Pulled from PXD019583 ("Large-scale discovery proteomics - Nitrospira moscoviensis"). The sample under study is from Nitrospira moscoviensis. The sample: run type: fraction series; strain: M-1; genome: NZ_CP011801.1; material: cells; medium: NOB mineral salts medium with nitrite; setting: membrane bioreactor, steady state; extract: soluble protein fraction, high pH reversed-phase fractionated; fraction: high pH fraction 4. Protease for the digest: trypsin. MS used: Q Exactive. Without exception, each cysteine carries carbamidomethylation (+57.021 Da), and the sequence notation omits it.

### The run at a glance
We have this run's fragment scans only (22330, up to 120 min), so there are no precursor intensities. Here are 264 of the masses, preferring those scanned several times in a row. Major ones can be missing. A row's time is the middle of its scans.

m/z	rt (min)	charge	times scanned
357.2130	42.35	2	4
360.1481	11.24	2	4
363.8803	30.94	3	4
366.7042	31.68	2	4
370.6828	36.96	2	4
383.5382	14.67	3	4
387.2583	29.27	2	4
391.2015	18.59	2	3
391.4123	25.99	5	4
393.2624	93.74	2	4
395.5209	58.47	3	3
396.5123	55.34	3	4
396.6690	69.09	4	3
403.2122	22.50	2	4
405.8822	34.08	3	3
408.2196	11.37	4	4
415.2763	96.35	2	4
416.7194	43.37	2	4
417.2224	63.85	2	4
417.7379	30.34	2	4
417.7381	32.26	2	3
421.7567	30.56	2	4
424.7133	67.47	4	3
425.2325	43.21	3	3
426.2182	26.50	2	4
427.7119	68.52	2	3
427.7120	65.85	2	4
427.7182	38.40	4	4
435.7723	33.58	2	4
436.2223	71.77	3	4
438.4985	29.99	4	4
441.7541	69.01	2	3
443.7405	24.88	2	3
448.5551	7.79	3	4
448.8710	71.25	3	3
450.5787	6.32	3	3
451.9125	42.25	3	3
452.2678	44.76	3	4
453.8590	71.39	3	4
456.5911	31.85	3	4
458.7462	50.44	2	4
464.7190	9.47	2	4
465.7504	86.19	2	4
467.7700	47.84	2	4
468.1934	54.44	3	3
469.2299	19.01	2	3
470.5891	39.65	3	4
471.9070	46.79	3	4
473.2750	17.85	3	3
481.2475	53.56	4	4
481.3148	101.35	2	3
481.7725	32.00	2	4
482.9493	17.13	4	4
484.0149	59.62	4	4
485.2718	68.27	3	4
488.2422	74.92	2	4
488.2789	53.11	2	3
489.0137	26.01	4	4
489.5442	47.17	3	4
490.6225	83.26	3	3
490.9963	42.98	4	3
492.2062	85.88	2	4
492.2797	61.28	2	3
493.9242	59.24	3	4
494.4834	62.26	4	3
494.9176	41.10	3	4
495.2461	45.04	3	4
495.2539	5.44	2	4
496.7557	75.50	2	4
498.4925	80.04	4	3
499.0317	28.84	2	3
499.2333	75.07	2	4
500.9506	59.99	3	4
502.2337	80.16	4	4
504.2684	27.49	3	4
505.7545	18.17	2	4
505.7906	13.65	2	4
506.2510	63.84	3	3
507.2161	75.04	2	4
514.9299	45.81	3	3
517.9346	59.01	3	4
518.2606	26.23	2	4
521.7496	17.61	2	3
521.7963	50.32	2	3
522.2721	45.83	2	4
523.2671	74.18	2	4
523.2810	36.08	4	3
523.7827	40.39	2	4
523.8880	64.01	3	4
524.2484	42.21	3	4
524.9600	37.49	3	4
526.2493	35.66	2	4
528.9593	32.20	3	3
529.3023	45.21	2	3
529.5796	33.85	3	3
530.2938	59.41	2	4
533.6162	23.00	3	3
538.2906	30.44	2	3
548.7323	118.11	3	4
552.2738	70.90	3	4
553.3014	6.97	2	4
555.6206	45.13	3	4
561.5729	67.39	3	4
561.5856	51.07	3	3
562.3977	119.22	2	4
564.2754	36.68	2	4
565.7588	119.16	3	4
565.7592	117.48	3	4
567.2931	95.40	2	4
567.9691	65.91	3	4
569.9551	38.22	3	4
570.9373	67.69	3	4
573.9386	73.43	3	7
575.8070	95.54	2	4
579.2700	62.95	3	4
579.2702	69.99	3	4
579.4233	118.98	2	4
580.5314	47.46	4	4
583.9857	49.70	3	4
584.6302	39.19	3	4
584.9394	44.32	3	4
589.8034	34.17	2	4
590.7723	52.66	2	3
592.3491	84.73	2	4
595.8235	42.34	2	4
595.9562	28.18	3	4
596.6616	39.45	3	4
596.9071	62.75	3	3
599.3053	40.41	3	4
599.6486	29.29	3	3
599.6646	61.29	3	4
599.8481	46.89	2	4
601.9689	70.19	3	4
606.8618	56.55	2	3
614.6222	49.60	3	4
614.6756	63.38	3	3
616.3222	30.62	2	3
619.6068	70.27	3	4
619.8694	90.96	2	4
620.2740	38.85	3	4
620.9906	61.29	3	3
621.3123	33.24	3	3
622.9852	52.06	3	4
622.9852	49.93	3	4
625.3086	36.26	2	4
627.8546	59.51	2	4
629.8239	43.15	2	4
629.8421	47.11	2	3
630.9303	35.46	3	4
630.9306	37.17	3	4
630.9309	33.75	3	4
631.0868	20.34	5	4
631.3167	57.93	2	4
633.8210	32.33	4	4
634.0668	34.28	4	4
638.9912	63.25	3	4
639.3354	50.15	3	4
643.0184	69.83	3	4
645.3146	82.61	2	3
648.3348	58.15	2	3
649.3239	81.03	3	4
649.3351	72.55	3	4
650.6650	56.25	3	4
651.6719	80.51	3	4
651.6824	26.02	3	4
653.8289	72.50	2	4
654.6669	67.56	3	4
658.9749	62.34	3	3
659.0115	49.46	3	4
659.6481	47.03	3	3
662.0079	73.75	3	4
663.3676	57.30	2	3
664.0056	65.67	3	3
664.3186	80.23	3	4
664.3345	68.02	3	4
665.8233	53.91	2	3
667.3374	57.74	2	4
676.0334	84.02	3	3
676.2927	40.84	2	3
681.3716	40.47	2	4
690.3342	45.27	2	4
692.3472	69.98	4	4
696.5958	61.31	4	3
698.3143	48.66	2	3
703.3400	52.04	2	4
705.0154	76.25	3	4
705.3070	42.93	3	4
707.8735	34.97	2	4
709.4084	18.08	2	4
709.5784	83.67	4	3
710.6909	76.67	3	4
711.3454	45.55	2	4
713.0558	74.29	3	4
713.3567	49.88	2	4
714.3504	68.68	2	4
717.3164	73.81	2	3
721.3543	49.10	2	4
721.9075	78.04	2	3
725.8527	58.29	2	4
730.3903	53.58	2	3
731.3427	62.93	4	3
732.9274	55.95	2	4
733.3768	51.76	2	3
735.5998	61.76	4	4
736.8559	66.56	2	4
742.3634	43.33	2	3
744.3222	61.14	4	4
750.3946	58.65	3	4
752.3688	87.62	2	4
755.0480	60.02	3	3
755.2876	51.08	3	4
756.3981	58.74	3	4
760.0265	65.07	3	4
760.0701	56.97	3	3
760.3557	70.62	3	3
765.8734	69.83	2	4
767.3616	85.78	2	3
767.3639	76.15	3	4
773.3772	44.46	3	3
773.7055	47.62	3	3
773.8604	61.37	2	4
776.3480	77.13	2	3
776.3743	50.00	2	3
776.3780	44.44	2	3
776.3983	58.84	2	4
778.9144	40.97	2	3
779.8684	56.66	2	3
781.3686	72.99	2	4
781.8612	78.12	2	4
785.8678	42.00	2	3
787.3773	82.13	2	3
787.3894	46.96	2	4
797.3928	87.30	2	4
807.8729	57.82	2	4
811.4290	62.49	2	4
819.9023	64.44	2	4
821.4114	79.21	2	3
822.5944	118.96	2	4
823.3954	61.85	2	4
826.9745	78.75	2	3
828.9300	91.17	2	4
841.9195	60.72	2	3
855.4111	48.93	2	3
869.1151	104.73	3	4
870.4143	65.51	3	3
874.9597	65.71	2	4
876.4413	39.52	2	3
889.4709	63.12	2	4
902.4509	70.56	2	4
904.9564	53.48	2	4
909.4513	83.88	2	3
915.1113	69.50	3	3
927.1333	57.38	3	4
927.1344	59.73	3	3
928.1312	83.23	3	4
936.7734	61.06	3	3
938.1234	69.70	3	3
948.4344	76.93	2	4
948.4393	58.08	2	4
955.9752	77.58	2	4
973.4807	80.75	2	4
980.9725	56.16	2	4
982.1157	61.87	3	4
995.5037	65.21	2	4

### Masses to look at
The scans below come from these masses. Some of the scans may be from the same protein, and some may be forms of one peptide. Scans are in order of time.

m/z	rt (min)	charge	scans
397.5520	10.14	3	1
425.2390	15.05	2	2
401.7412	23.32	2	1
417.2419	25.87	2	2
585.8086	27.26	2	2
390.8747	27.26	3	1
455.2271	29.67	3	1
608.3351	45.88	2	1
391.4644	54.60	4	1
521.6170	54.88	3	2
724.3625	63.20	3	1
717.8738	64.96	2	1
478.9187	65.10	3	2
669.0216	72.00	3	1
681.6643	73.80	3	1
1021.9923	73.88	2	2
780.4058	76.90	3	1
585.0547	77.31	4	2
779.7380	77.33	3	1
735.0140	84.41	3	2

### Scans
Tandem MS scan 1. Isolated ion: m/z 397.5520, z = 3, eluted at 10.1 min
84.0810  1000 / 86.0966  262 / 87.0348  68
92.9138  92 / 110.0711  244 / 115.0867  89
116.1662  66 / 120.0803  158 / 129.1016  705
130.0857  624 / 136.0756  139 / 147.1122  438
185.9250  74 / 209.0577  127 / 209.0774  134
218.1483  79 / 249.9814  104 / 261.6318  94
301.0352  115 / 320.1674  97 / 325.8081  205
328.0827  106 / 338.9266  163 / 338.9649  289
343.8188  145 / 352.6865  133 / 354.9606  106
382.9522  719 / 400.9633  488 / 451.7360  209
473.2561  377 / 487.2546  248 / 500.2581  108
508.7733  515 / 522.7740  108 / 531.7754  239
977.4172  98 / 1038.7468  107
Ions assigned: {"y1": 147.1122, "y2": 218.1483, "b2": 320.1674, "b5(2+)": 352.6865, "b7(2+)": 451.7360, "b8(2+)": 487.2546, "b9(2+)": 522.7740, "y1-H2O": 129.1016, "y1-NH3": 130.0857, "y9-H2O(2+)": 508.7733, "imm. K-NH3": 84.0810, "imm. Y": 136.0756}
Match: RYPMRPTAAK (high)

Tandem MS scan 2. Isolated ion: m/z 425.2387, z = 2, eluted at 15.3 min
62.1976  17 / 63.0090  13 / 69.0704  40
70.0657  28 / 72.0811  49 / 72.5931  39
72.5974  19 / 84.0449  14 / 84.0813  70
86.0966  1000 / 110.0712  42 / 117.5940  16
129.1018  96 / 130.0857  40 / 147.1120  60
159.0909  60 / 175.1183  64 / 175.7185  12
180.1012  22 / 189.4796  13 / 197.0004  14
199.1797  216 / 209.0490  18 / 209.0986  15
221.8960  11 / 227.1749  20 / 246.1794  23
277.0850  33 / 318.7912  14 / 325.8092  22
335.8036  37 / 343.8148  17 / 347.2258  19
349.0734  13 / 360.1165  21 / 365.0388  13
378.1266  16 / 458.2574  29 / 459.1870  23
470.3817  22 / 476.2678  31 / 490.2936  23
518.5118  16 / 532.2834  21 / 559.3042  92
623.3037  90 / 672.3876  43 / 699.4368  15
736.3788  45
Ions assigned: {"y1": 147.1120, "y2": 246.1794, "y3": 347.2258, "y4": 476.2678, "y5": 623.3037, "y6": 736.3788, "b2": 227.1749, "y1-H2O": 129.1018, "y1-NH3": 130.0857, "y4-H2O": 458.2574, "y5-CH4SO": 559.3042, "y6-CH4SO": 672.3876, "a2": 199.1797, "int. M[Oxidation]E": 277.0850, "imm. V": 72.0811, "imm. E-H2O": 84.0449, "imm. K-NH3": 84.0813, "imm. L/I": 86.0966}
Match: IIM[Oxidation]ETVK (high)

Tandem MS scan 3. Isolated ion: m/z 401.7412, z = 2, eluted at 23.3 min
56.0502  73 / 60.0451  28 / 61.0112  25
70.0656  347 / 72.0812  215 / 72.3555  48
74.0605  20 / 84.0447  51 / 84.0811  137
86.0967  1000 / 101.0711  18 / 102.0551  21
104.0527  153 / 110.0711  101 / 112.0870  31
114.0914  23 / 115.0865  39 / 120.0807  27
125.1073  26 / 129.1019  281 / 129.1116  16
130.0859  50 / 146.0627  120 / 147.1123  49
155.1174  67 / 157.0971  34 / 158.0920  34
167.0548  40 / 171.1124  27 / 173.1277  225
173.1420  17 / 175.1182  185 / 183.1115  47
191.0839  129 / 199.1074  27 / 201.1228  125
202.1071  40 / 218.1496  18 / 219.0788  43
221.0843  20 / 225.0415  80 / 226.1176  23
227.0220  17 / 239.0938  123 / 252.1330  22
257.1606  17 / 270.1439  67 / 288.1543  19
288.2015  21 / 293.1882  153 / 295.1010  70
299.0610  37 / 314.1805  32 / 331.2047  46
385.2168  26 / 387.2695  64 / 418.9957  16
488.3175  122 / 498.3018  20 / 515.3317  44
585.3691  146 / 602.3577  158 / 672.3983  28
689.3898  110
Ions assigned: {"y1": 175.1182, "y3": 331.2047, "y5": 515.3317, "y6": 602.3577, "y7": 689.3898, "b2": 201.1228, "b3": 288.1543, "y1-NH3": 158.0920, "y2-NH3": 257.1606, "y3-NH3": 314.1805, "y4-NH3": 385.2168, "y5-NH3": 498.3018, "b2-H2O": 183.1115, "b3-H2O": 270.1439, "a2": 173.1277, "int. GV-CO": 129.1019, "int. GV": 157.0971, "imm. S": 60.0451, "imm. V": 72.0812, "imm. L/I": 86.0967, "imm. R-NH3": 112.0870, "imm. R": 129.1116}
Match: LSSLAGVR (high)

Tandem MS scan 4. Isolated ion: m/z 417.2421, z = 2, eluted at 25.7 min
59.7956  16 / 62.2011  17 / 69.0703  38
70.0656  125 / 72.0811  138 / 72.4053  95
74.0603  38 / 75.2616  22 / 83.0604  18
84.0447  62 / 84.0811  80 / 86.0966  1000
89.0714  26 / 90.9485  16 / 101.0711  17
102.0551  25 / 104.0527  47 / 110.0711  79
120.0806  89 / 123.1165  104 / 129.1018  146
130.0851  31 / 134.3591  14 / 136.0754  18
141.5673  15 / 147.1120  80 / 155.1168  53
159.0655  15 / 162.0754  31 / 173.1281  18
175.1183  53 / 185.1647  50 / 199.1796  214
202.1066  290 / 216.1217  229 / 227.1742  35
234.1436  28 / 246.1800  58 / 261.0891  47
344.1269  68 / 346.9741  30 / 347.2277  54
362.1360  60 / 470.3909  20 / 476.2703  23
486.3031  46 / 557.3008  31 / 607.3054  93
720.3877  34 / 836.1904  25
Against scan 2, the neutral mass is about 15.99 Da lighter. The peaks in common include that scan's b2, y1, y2, y3 and y4. Shifted by that mass: scan 2's y5 to 607.3054, y6 to 720.3877.
Ions assigned: {"y1": 147.1120, "y2": 246.1800, "y3": 347.2277, "y4": 476.2703, "y5": 607.3054, "y6": 720.3877, "b2": 227.1742, "y1-H2O": 129.1018, "y1-NH3": 130.0851, "a2": 199.1796, "int. ME": 261.0891, "int. MET-H2O": 344.1269, "int. MET": 362.1360, "imm. V": 72.0811, "imm. T": 74.0603, "imm. E-H2O": 84.0447, "imm. K-NH3": 84.0811, "imm. L/I": 86.0966, "imm. E": 102.0551, "imm. M": 104.0527}
Match: IIMETVK (high)

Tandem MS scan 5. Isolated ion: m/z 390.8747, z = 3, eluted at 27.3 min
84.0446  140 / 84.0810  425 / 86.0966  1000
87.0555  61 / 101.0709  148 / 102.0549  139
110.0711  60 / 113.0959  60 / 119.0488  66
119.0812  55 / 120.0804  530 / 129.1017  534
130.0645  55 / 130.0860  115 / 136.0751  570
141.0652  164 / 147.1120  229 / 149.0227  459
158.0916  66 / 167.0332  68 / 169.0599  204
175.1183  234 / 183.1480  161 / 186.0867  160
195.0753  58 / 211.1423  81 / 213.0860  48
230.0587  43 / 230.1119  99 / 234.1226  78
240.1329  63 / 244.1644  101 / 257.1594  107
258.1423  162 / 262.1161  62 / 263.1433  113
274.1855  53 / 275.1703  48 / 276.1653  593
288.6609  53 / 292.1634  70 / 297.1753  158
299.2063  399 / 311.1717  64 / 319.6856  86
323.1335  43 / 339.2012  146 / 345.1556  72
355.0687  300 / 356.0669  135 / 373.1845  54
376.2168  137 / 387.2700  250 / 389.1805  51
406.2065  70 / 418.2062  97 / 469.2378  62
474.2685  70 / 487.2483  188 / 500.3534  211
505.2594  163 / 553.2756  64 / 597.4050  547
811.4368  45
Ions assigned: {"y1": 147.1120, "y2": 275.1703, "y3": 376.2168, "y4": 505.2594, "b2": 292.1634, "b3": 406.2065, "b4": 553.2756, "y1-H2O": 129.1017, "y1-NH3": 130.0860, "y2-H2O": 257.1594, "y2-NH3": 258.1423, "y4-H2O": 487.2483, "b3-NH3": 389.1805, "imm. E-H2O": 84.0446, "imm. K-NH3": 84.0810, "imm. L/I": 86.0966, "imm. N": 87.0555, "imm. Q": 101.0709, "imm. E": 102.0549, "imm. F": 120.0804, "imm. Y": 136.0751}
Match: YKNFLETQK (high)

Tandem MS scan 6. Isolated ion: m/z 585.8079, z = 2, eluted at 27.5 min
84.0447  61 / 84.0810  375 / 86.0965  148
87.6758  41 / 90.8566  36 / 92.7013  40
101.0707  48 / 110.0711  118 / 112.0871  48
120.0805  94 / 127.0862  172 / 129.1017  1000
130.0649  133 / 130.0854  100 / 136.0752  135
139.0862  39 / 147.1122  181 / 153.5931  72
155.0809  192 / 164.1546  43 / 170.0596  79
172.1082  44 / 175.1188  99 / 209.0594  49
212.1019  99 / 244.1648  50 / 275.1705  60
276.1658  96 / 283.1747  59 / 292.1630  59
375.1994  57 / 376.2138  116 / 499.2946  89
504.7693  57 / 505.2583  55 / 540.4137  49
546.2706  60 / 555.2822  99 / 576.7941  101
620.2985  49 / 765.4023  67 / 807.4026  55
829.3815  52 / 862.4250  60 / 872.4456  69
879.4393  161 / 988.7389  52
Same neutral mass as scan 5, at another charge and at about the same time. Recurring here: scan 5's b2, y1, y2, y3 and y4.
Ions assigned: {"y1": 147.1122, "y2": 275.1705, "y3": 376.2138, "y4": 505.2583, "y6": 765.4023, "b2": 292.1630, "y1-H2O": 129.1017, "y1-NH3": 130.0854, "y7-NH3": 862.4250, "b7-NH3": 879.4393, "prec-H2O(2+)": 576.7941, "int. NFL": 375.1994, "imm. E-H2O": 84.0447, "imm. K-NH3": 84.0810, "imm. L/I": 86.0965, "imm. Q": 101.0707, "imm. F": 120.0805, "imm. Y": 136.0752}
Match: YKNFLETQK (high)

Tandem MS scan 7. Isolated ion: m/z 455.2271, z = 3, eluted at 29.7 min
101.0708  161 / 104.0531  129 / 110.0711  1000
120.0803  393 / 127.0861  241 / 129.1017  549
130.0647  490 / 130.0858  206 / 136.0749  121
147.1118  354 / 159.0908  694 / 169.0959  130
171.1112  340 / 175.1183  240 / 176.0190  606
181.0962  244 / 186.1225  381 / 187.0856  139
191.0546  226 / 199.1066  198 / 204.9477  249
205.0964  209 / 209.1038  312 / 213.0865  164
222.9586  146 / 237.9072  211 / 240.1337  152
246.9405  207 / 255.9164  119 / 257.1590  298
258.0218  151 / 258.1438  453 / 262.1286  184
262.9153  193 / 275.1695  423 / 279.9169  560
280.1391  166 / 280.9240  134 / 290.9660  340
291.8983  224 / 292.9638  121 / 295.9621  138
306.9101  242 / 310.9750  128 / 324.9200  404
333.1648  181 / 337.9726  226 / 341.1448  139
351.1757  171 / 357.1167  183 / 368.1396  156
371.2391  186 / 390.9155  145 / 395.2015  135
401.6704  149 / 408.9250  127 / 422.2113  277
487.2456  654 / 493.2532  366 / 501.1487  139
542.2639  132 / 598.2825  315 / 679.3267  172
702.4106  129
Ions assigned: {"y1": 147.1118, "y2": 275.1695, "y4": 487.2456, "b3": 351.1757, "b4": 422.2113, "b5": 493.2532, "b6": 679.3267, "y1-H2O": 129.1017, "y1-NH3": 130.0858, "y2-H2O": 257.1590, "y2-NH3": 258.1438, "y3-NH3(2+)": 187.0856, "b3-H2O": 333.1648, "a2": 186.1225, "int. HAA": 280.1391, "int. PDQ": 341.1448, "imm. Q": 101.0708, "imm. H": 110.0711, "imm. W": 159.0908}
Match: NVHAAWPTPDQK (high)

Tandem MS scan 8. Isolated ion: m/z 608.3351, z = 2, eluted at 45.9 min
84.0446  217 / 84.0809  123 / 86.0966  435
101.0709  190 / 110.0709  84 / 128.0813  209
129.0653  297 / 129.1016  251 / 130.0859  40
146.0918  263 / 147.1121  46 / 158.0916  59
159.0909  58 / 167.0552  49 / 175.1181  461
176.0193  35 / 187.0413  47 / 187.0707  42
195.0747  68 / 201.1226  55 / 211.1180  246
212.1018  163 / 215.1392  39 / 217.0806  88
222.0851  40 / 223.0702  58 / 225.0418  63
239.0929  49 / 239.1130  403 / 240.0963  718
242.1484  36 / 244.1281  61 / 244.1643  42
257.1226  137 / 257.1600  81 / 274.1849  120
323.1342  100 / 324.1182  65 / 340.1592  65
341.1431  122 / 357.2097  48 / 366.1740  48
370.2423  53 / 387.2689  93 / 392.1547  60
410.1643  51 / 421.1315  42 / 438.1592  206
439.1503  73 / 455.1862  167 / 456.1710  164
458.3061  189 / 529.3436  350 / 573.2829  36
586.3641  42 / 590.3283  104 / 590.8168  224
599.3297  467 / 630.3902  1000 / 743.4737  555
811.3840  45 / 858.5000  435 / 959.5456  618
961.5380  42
Ions assigned: {"y1": 175.1181, "y2": 274.1849, "y3": 387.2689, "y4": 458.3061, "y5": 529.3436, "y6": 630.3902, "y7": 743.4737, "y8": 858.5000, "y9": 959.5456, "b2": 257.1226, "y1-NH3": 158.0916, "y2-NH3": 257.1600, "y3-NH3": 370.2423, "b2-H2O": 239.1130, "b2-NH3": 240.0963, "b3-H2O": 340.1592, "b3-NH3": 341.1431, "b4-H2O": 455.1862, "b4-NH3": 456.1710, "b8-H2O": 811.3840, "a1": 101.0709, "prec-H2O(2+)": 599.3297, "int. IT": 215.1392, "int. TD": 217.0806, "int. TAA": 244.1281, "int. ITAA": 357.2097, "imm. Q-NH3": 84.0446, "imm. L/I": 86.0966}
Match: QQTDITAALVR (high)

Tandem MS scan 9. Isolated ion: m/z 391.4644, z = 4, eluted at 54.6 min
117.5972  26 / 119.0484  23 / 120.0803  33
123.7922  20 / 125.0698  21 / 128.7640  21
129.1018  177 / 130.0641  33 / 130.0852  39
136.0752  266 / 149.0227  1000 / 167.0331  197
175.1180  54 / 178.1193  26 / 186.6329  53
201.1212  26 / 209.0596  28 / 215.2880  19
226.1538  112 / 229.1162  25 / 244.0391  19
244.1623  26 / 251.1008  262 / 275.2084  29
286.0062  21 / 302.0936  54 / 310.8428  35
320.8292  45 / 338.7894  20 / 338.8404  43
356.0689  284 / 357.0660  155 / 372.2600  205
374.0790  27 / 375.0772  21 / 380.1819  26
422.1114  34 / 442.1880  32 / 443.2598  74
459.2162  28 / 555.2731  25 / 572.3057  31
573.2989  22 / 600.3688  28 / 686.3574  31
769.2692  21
Ions assigned: {"y2": 275.2084, "y3": 372.2600, "y3(2+)": 186.6329, "y5": 600.3688, "b4": 459.2162, "b5": 572.3057, "y1-H2O": 129.1018, "y1-NH3": 130.0852, "y3-NH3(2+)": 178.1193, "b4-NH3": 442.1880, "b5-NH3": 555.2731, "imm. Y": 136.0752}
Match: SKENLLDYLDPKK (fairly high)

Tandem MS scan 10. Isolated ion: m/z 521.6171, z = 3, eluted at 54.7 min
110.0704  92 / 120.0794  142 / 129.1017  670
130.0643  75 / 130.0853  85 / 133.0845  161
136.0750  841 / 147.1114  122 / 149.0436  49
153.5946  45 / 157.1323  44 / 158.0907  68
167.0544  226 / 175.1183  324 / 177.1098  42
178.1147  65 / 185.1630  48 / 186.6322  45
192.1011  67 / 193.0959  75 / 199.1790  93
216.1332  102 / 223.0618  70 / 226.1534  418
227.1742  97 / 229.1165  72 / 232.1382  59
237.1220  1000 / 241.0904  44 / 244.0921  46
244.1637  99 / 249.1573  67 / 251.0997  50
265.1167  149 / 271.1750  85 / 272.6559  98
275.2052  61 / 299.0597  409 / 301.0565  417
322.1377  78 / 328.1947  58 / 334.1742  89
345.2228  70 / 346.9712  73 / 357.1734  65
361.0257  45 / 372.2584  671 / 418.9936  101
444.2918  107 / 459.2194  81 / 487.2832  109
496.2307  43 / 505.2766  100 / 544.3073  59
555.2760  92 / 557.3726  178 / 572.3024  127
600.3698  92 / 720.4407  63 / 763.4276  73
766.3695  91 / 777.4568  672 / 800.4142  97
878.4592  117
The same neutral mass as scan 9, at another charge and at about the same time. The peaks in common include scan 9's b4, b5, y2, y3, y3(2+) and y5.
Ions assigned: {"y1": 147.1114, "y2": 275.2052, "y3": 372.2584, "y3(2+)": 186.6322, "y4": 487.2832, "y5": 600.3698, "y6": 763.4276, "y7": 878.4592, "b2": 216.1332, "b4": 459.2194, "b5": 572.3024, "b7": 800.4142, "y1-H2O": 129.1017, "y1-NH3": 130.0853, "y9-NH3(2+)": 544.3073, "b5-NH3": 555.2760, "int. ENL": 357.1734, "imm. Y": 136.0750}
Match: SKENLLDYLDPKK (high)
Further peaks fit a co-eluting peptide: TYGYLVIGR/2 at m/z 521.29, with y1 175.1183, y2 232.1382, b2 265.1167, b3 322.1377, y3 345.2228, y4 444.2918, y5 557.3726, y6 720.4407, y7 777.4568

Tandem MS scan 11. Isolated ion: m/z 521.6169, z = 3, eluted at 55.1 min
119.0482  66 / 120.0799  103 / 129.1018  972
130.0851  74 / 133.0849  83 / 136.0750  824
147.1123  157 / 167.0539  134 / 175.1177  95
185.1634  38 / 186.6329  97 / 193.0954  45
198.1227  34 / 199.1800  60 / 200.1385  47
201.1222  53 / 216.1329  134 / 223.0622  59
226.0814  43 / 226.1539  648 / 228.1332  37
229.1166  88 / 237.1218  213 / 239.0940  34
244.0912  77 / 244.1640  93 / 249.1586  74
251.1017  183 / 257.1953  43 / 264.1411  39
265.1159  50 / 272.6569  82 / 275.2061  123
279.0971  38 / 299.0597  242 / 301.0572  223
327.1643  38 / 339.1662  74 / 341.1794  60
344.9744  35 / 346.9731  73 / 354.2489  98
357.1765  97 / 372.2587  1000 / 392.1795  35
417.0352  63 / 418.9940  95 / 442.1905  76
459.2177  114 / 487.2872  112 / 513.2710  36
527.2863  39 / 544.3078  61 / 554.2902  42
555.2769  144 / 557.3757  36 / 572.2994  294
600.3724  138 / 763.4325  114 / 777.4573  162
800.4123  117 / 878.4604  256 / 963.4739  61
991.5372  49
The same neutral mass as scan 9, in a different charge state and at about the same time. The peaks in common include that scan's b4, b5, y2, y3, y3(2+) and y5.
Ions assigned: {"y1": 147.1123, "y2": 275.2061, "y3": 372.2587, "y3(2+)": 186.6329, "y4": 487.2872, "y5": 600.3724, "y6": 763.4325, "y7": 878.4604, "y8": 991.5372, "b2": 216.1329, "b4": 459.2177, "b5": 572.2994, "b7": 800.4123, "b8": 963.4739, "y1-H2O": 129.1018, "y1-NH3": 130.0851, "y2-H2O": 257.1953, "y3-H2O": 354.2489, "y9-NH3(2+)": 544.3078, "b2-H2O": 198.1227, "b3-H2O": 327.1643, "b4-NH3": 442.1905, "b5-H2O": 554.2902, "b5-NH3": 555.2769, "int. NL-CO": 200.1385, "int. LD-CO": 201.1222, "int. EN-H2O": 226.0814, "int. PK": 226.1539, "int. NL": 228.1332, "int. LD": 229.1166, "int. EN": 244.0912, "int. DY-CO": 251.1017, "int. DY": 279.0971, "int. ENL-H2O": 339.1662, "int. DPK": 341.1794, "int. ENL": 357.1765, "int. LDY": 392.1795, "imm. Y": 136.0750}
Match: SKENLLDYLDPKK (high)

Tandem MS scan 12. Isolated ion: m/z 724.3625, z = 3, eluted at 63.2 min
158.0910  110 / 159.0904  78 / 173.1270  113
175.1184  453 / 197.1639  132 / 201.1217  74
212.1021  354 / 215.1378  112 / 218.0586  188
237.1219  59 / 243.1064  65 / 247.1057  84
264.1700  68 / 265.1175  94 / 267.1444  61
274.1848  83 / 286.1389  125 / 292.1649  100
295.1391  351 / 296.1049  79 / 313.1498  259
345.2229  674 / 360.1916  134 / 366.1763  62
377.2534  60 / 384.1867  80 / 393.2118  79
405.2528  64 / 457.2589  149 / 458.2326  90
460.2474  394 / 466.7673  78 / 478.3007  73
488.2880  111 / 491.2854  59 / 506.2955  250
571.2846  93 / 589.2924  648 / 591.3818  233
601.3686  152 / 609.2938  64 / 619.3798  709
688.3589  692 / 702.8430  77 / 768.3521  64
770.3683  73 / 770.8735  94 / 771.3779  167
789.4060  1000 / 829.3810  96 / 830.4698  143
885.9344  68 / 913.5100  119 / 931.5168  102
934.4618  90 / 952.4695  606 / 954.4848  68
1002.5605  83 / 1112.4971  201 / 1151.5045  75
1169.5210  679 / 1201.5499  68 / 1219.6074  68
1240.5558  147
Ions assigned: {"y1": 175.1184, "y2": 274.1848, "y3": 345.2229, "y4": 460.2474, "y5": 589.2924, "y6": 688.3589, "y7": 789.4060, "y8": 952.4695, "y9": 1112.4971, "y10": 1169.5210, "y11": 1240.5558, "b2": 292.1649, "b3": 393.2118, "b4": 506.2955, "b5": 619.3798, "b7": 830.4698, "b8": 931.5168, "b9": 1002.5605, "b11": 1219.6074, "y1-NH3": 158.0910, "y5-H2O": 571.2846, "y8-H2O": 934.4618, "y10-H2O": 1151.5045, "b4-H2O": 488.2880, "b5-H2O": 601.3686, "b8-H2O": 913.5100, "b8-H2O(2+)": 457.2589, "a2": 264.1700, "a4": 478.3007, "a5": 591.3818, "int. TV-CO": 173.1270, "int. TV": 201.1217, "int. PN": 212.1021, "int. TI": 215.1378, "int. GC": 218.0586, "int. YT-CO": 237.1219, "int. YT-H2O": 247.1057, "int. YT": 265.1175, "int. DAV": 286.1389, "int. PNT-H2O": 295.1391, "int. PNT": 313.1498, "int. PNTA": 384.1867, "int. YTIL": 491.2854}
Match: KYTILPNTAGCYTVEDAVR (high)

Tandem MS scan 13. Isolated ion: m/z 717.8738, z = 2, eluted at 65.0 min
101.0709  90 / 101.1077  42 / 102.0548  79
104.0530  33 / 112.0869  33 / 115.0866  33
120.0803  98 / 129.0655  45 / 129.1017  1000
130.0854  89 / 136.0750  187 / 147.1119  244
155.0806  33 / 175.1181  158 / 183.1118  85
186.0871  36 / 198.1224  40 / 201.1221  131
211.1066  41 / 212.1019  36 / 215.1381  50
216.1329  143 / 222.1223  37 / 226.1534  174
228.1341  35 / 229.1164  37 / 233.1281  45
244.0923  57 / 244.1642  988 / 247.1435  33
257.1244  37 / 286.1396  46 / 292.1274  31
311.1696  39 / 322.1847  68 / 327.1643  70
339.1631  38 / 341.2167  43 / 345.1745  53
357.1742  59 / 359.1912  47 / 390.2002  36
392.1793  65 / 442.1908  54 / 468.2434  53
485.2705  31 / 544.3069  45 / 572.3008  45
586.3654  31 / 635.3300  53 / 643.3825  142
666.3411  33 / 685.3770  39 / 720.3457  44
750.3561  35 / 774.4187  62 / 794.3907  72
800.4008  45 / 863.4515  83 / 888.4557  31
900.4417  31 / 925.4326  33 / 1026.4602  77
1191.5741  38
Against scan 9, the neutral mass is about 128.10 Da lighter. Recurring here: that scan's b5. Shifted by that mass: scan 9's y2 to 147.1119 (y1 here), y3 to 244.1642 (y2 here).
Ions assigned: {"y1": 147.1119, "y2": 244.1642, "y3": 359.1912, "y5": 635.3300, "y6": 750.3561, "y7": 863.4515, "b2": 216.1329, "b3": 345.1745, "b5": 572.3008, "b6": 685.3770, "b7": 800.4008, "b10": 1191.5741, "y1-H2O": 129.1017, "y1-NH3": 130.0854, "y2-H2O": 226.1534, "b2-H2O": 198.1224, "b3-H2O": 327.1643, "b4-NH3": 442.1908, "a5": 544.3069, "int. ENL-H2O": 339.1631, "int. NLL": 341.2167, "int. ENL": 357.1742, "int. LDY": 392.1793, "int. KENL": 485.2705, "imm. K": 101.1077, "imm. E": 102.0548, "imm. Y": 136.0750}
Match: SKENLLDYLDPK (high)

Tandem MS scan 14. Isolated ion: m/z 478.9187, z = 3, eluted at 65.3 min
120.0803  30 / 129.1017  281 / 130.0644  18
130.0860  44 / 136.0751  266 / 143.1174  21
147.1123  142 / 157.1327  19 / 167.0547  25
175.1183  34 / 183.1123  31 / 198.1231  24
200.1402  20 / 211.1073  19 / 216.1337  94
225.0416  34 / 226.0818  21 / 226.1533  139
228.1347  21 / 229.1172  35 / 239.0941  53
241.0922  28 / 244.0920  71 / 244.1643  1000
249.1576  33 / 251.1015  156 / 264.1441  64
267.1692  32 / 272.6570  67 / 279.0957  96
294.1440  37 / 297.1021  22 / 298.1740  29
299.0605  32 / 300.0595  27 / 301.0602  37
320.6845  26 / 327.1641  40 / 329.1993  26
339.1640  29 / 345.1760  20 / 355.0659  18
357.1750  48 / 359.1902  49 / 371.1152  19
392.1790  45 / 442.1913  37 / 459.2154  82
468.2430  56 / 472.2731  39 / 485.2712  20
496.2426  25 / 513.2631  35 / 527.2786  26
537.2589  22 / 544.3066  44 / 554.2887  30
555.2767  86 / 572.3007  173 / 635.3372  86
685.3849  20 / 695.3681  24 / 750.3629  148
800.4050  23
Same neutral mass as scan 13, in a different charge state and at about the same time. The peaks in common include scan 13's b5, b6, b7, y1, y2, y3, y5 and y6.
Ions assigned: {"y1": 147.1123, "y2": 244.1643, "y3": 359.1902, "y4": 472.2731, "y5": 635.3372, "y6": 750.3629, "b2": 216.1337, "b3": 345.1760, "b4": 459.2154, "b5": 572.3007, "b6": 685.3849, "b7": 800.4050, "y1-H2O": 129.1017, "y1-NH3": 130.0860, "y2-H2O": 226.1533, "b2-H2O": 198.1231, "b3-H2O": 327.1641, "b4-NH3": 442.1913, "b5-H2O": 554.2887, "b5-NH3": 555.2767, "a5": 544.3066, "int. NL-CO": 200.1402, "int. EN-H2O": 226.0818, "int. NL": 228.1347, "int. LD": 229.1172, "int. EN": 244.0920, "int. DY-CO": 251.1015, "int. DY": 279.0957, "int. ENL-H2O": 339.1640, "int. ENL": 357.1750, "int. LDY": 392.1790, "int. KENL": 485.2712, "imm. Y": 136.0751}
Match: SKENLLDYLDPK (high)

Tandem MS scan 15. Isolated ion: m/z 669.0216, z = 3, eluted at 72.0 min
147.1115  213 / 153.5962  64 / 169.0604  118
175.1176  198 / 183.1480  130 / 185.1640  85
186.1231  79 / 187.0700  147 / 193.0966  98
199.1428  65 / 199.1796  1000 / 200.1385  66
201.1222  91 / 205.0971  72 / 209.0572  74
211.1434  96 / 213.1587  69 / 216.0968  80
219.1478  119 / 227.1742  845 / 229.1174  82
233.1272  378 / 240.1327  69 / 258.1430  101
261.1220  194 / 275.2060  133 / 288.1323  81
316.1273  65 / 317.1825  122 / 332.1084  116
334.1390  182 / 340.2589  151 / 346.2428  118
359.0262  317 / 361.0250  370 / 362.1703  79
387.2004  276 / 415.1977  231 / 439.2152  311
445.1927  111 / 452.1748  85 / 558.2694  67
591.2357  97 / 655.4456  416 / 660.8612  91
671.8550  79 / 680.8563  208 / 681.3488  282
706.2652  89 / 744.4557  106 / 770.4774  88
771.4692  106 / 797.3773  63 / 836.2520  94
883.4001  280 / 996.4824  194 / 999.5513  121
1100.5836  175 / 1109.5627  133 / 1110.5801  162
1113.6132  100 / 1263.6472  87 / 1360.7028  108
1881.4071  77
Ions assigned: {"y1": 147.1115, "y2": 275.2060, "y3": 346.2428, "y6": 655.4456, "y7": 770.4774, "y9": 999.5513, "y10": 1100.5836, "y11": 1263.6472, "y12": 1360.7028, "y12(2+)": 680.8563, "b2": 187.0700, "b3": 334.1390, "y12-H2O(2+)": 671.8550, "b2-H2O": 169.0604, "b3-H2O": 316.1273, "b4-H2O": 415.1977, "int. PYT": 362.1703, "int. PYTND": 591.2357, "int. PYTNDD": 706.2652}
Match: EGFVVLPYTNDDPIVAKK (high)

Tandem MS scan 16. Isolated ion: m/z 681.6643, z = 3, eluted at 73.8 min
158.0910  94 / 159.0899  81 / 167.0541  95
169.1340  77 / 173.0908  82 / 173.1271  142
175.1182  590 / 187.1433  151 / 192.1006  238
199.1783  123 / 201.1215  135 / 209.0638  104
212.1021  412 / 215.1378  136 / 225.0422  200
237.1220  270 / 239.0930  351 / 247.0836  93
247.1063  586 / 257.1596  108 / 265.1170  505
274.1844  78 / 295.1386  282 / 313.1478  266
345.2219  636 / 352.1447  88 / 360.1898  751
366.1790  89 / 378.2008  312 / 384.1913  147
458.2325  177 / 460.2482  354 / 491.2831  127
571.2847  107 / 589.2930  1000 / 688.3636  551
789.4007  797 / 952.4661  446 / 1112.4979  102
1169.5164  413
Relative to scan 12, this peptide measures about 128.09 Da lighter. Shared peaks include scan 12's y3, y4, y5, y6, y7, y8, y9 and y10. Moved by the same mass: that scan's b3 to 265.1170 (b2 here), b4 to 378.2008 (b3 here), b5 to 491.2831 (b4 here).
Ions assigned: {"y1": 175.1182, "y2": 274.1844, "y3": 345.2219, "y4": 460.2482, "y5": 589.2930, "y6": 688.3636, "y7": 789.4007, "y8": 952.4661, "y9": 1112.4979, "y10": 1169.5164, "b2": 265.1170, "b3": 378.2008, "b4": 491.2831, "y1-NH3": 158.0910, "y2-NH3": 257.1596, "y5-H2O": 571.2847, "b2-H2O": 247.1063, "b3-H2O": 360.1898, "a2": 237.1220, "int. TA": 173.0908, "int. TV-CO": 173.1271, "int. TI-CO": 187.1433, "int. TV": 201.1215, "int. PN": 212.1021, "int. TI": 215.1378, "int. PNT-H2O": 295.1386, "int. PNT": 313.1478}
Match: YTILPNTAGCYTVEDAVR (high)

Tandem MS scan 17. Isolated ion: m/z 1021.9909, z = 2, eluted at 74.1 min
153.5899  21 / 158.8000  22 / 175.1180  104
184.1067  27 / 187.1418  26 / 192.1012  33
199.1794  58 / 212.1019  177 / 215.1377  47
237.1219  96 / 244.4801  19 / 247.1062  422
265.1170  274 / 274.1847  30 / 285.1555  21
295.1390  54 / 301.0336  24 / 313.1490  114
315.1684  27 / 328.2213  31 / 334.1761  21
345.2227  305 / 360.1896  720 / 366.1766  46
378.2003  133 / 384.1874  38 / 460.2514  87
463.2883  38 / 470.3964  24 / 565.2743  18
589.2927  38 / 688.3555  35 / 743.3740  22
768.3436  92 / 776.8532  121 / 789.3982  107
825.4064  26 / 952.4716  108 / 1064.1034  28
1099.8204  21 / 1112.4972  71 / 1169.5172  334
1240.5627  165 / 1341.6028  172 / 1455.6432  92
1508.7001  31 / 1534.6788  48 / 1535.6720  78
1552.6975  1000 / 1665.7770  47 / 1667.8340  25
The same neutral mass as scan 16, in a different charge state and at about the same time. The peaks in common include scan 16's y3, y4, y5, y6, y7, y8, y9 and y10.
Ions assigned: {"y1": 175.1180, "y2": 274.1847, "y3": 345.2227, "y4": 460.2514, "y5": 589.2927, "y6": 688.3555, "y7": 789.3982, "y8": 952.4716, "y9": 1112.4972, "y10": 1169.5172, "y11": 1240.5627, "y12": 1341.6028, "y13": 1455.6432, "y14": 1552.6975, "y14(2+)": 776.8532, "y15": 1665.7770, "b2": 265.1170, "b3": 378.2003, "y14-H2O": 1534.6788, "y14-NH3": 1535.6720, "y14-NH3(2+)": 768.3436, "b2-H2O": 247.1062, "b3-H2O": 360.1896, "a2": 237.1219, "int. PN-CO": 184.1067, "int. TI-CO": 187.1418, "int. PN": 212.1019, "int. TI": 215.1377, "int. PNT-H2O": 295.1390, "int. PNT": 313.1490, "int. TIL": 328.2213, "int. PNTA": 384.1874}
Match: YTILPNTAGCYTVEDAVR (high)

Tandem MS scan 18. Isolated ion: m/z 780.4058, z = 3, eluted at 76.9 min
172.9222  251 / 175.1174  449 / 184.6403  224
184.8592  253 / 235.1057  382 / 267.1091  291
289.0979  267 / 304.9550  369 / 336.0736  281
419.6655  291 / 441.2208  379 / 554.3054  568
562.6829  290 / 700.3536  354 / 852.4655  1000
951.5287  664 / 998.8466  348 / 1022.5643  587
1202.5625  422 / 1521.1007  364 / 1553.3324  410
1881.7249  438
Ions assigned: {"y1": 175.1174, "y3": 441.2208, "y4": 554.3054, "y7": 852.4655, "y8": 951.5287, "y9": 1022.5643, "b12": 1202.5625, "int. HE": 267.1091}
Match: TKADESPVTSADLAVNAILHER isolated at M+2 (fairly high)

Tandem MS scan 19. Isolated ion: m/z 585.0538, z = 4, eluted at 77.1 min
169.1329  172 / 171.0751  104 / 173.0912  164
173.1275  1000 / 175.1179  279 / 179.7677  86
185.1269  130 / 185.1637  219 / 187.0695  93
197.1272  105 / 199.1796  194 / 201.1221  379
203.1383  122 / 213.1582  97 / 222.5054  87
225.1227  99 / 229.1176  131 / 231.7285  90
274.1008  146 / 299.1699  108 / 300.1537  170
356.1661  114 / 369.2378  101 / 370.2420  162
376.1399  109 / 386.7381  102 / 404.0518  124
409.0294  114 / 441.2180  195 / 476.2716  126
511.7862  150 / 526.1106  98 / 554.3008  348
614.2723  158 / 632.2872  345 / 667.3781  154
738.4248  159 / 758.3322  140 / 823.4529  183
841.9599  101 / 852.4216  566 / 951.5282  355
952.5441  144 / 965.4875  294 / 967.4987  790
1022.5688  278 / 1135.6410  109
Ions assigned: {"y1": 175.1179, "y3": 441.2180, "y4": 554.3008, "y5": 667.3781, "y6": 738.4248, "y8": 951.5282, "y8(2+)": 476.2716, "y9": 1022.5688, "y9(2+)": 511.7862, "y10": 1135.6410, "b6": 632.2872, "b6-H2O": 614.2723, "b7-H2O(2+)": 356.1661, "int. SAD": 274.1008, "int. NAI": 299.1699, "int. ADL": 300.1537}
Match: TKADESPVTSADLAVNAILHER (fairly high)

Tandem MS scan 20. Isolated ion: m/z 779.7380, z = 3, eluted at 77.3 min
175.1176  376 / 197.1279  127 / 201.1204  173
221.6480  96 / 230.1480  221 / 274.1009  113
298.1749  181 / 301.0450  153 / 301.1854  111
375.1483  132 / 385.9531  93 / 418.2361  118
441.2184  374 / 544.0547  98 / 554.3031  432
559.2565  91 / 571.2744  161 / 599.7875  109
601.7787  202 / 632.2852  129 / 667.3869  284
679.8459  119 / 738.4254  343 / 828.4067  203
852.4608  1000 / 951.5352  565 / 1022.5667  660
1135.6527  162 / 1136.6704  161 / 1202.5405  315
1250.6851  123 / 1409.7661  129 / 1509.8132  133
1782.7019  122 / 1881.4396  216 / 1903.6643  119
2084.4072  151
The same neutral mass as scan 19, at another charge and at about the same time. Shared peaks include that scan's y1, y3, y4, y5, y6, y8, y9 and y10.
Ions assigned: {"y1": 175.1176, "y3": 441.2184, "y4": 554.3031, "y5": 667.3869, "y6": 738.4254, "y7": 852.4608, "y8": 951.5352, "y9": 1022.5667, "y10": 1135.6527, "y11": 1250.6851, "y14": 1509.8132, "b2": 230.1480, "b3": 301.1854, "b6": 632.2852, "b8": 828.4067, "b12": 1202.5405, "b12(2+)": 601.7787, "int. PV": 197.1279, "int. VT": 201.1204, "int. SAD": 274.1009, "int. PVT": 298.1749, "int. TSAD": 375.1483}
Match: TKADESPVTSADLAVNAILHER (high)

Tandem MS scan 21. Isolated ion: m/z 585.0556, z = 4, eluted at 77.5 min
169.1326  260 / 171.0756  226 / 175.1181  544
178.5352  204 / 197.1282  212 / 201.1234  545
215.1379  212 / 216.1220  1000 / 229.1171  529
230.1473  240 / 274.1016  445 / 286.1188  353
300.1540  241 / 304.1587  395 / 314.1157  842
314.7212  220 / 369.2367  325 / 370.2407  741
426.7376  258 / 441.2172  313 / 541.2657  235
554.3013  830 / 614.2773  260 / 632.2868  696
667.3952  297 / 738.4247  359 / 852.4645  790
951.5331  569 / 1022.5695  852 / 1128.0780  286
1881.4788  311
The same neutral mass as scan 20, at another charge and at about the same time. Shared peaks include scan 20's y1, y3, y4, y5, y6, y7, y8 and y9.
Ions assigned: {"y1": 175.1181, "y2": 304.1587, "y3": 441.2172, "y4": 554.3013, "y5": 667.3952, "y6": 738.4247, "y7": 852.4645, "y7(2+)": 426.7376, "y8": 951.5331, "y9": 1022.5695, "b2": 230.1473, "b6": 632.2868, "b6-H2O": 614.2773, "int. PV-CO": 169.1326, "int. PV": 197.1282, "int. VT": 201.1234, "int. DL": 229.1171, "int. SAD": 274.1016, "int. ADL": 300.1540}
Match: TKADESPVTSADLAVNAILHER (high)

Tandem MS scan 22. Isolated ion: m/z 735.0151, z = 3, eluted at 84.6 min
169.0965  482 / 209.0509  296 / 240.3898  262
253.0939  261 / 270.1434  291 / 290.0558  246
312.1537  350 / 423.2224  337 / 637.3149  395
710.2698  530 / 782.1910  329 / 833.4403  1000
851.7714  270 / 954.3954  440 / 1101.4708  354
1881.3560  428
Ions assigned: {"y3": 423.2224, "y5": 637.3149, "y7": 833.4403, "b6": 710.2698, "b8": 954.3954, "b9": 1101.4708, "int. PA": 169.0965, "int. HD": 253.0939, "int. PAT": 270.1434, "int. PVD": 312.1537}
Match: VNDEHDPFFPATPVDVFEK (fairly high)

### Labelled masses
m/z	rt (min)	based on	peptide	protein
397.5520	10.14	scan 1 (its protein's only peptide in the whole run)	RYPMRPTAAK	Lipoprotein (A0A0K2GAC5) (rests on one peptide)
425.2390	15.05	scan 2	IIM[Oxidation]ETVK	thiG
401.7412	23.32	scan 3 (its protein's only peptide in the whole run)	LSSLAGVR	Spore protein YkvP/CgeB glycosyl transferase-like domain-containing protein (A0A0K2GGE9) (rests on one peptide)
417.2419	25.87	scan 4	IIMETVK	thiG
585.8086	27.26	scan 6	YKNFLETQK	thiG
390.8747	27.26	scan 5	YKNFLETQK	thiG
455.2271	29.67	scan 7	NVHAAWPTPDQK	YncE family protein (A0A0K2GIT7)
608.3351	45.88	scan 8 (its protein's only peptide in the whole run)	QQTDITAALVR	Uncharacterized protein (A0A0K2GC07) (rests on one peptide)
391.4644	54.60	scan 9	SKENLLDYLDPKK	thiG
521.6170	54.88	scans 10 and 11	SKENLLDYLDPKK	thiG
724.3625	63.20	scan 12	KYTILPNTAGCYTVEDAVR	thiG
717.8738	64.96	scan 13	SKENLLDYLDPK	thiG
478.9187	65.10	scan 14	SKENLLDYLDPK	thiG
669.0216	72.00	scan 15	EGFVVLPYTNDDPIVAKK	thiG
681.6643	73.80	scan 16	YTILPNTAGCYTVEDAVR	thiG
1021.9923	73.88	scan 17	YTILPNTAGCYTVEDAVR	thiG
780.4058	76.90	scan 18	TKADESPVTSADLAVNAILHER isolated at M+2	Putative Inositol-phosphate phosphatase (A0A0K2GJQ6)
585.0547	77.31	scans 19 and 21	TKADESPVTSADLAVNAILHER	Putative Inositol-phosphate phosphatase (A0A0K2GJQ6)
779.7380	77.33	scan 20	TKADESPVTSADLAVNAILHER	Putative Inositol-phosphate phosphatase (A0A0K2GJQ6)
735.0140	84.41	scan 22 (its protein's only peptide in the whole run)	VNDEHDPFFPATPVDVFEK	NodB homology domain-containing protein (A0A0K2GFQ0) (rests on one peptide)

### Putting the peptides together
- Scans 2, 4, 5, 6, 9, 10, 11, 12, 13, 14, 15, 16 and 17: 7 peptides of Thiazole synthase (thiG, A0A0K2GH65). These scans cover residues 24-32, 55-85, 127-144 and 174-180 of its 257 residues.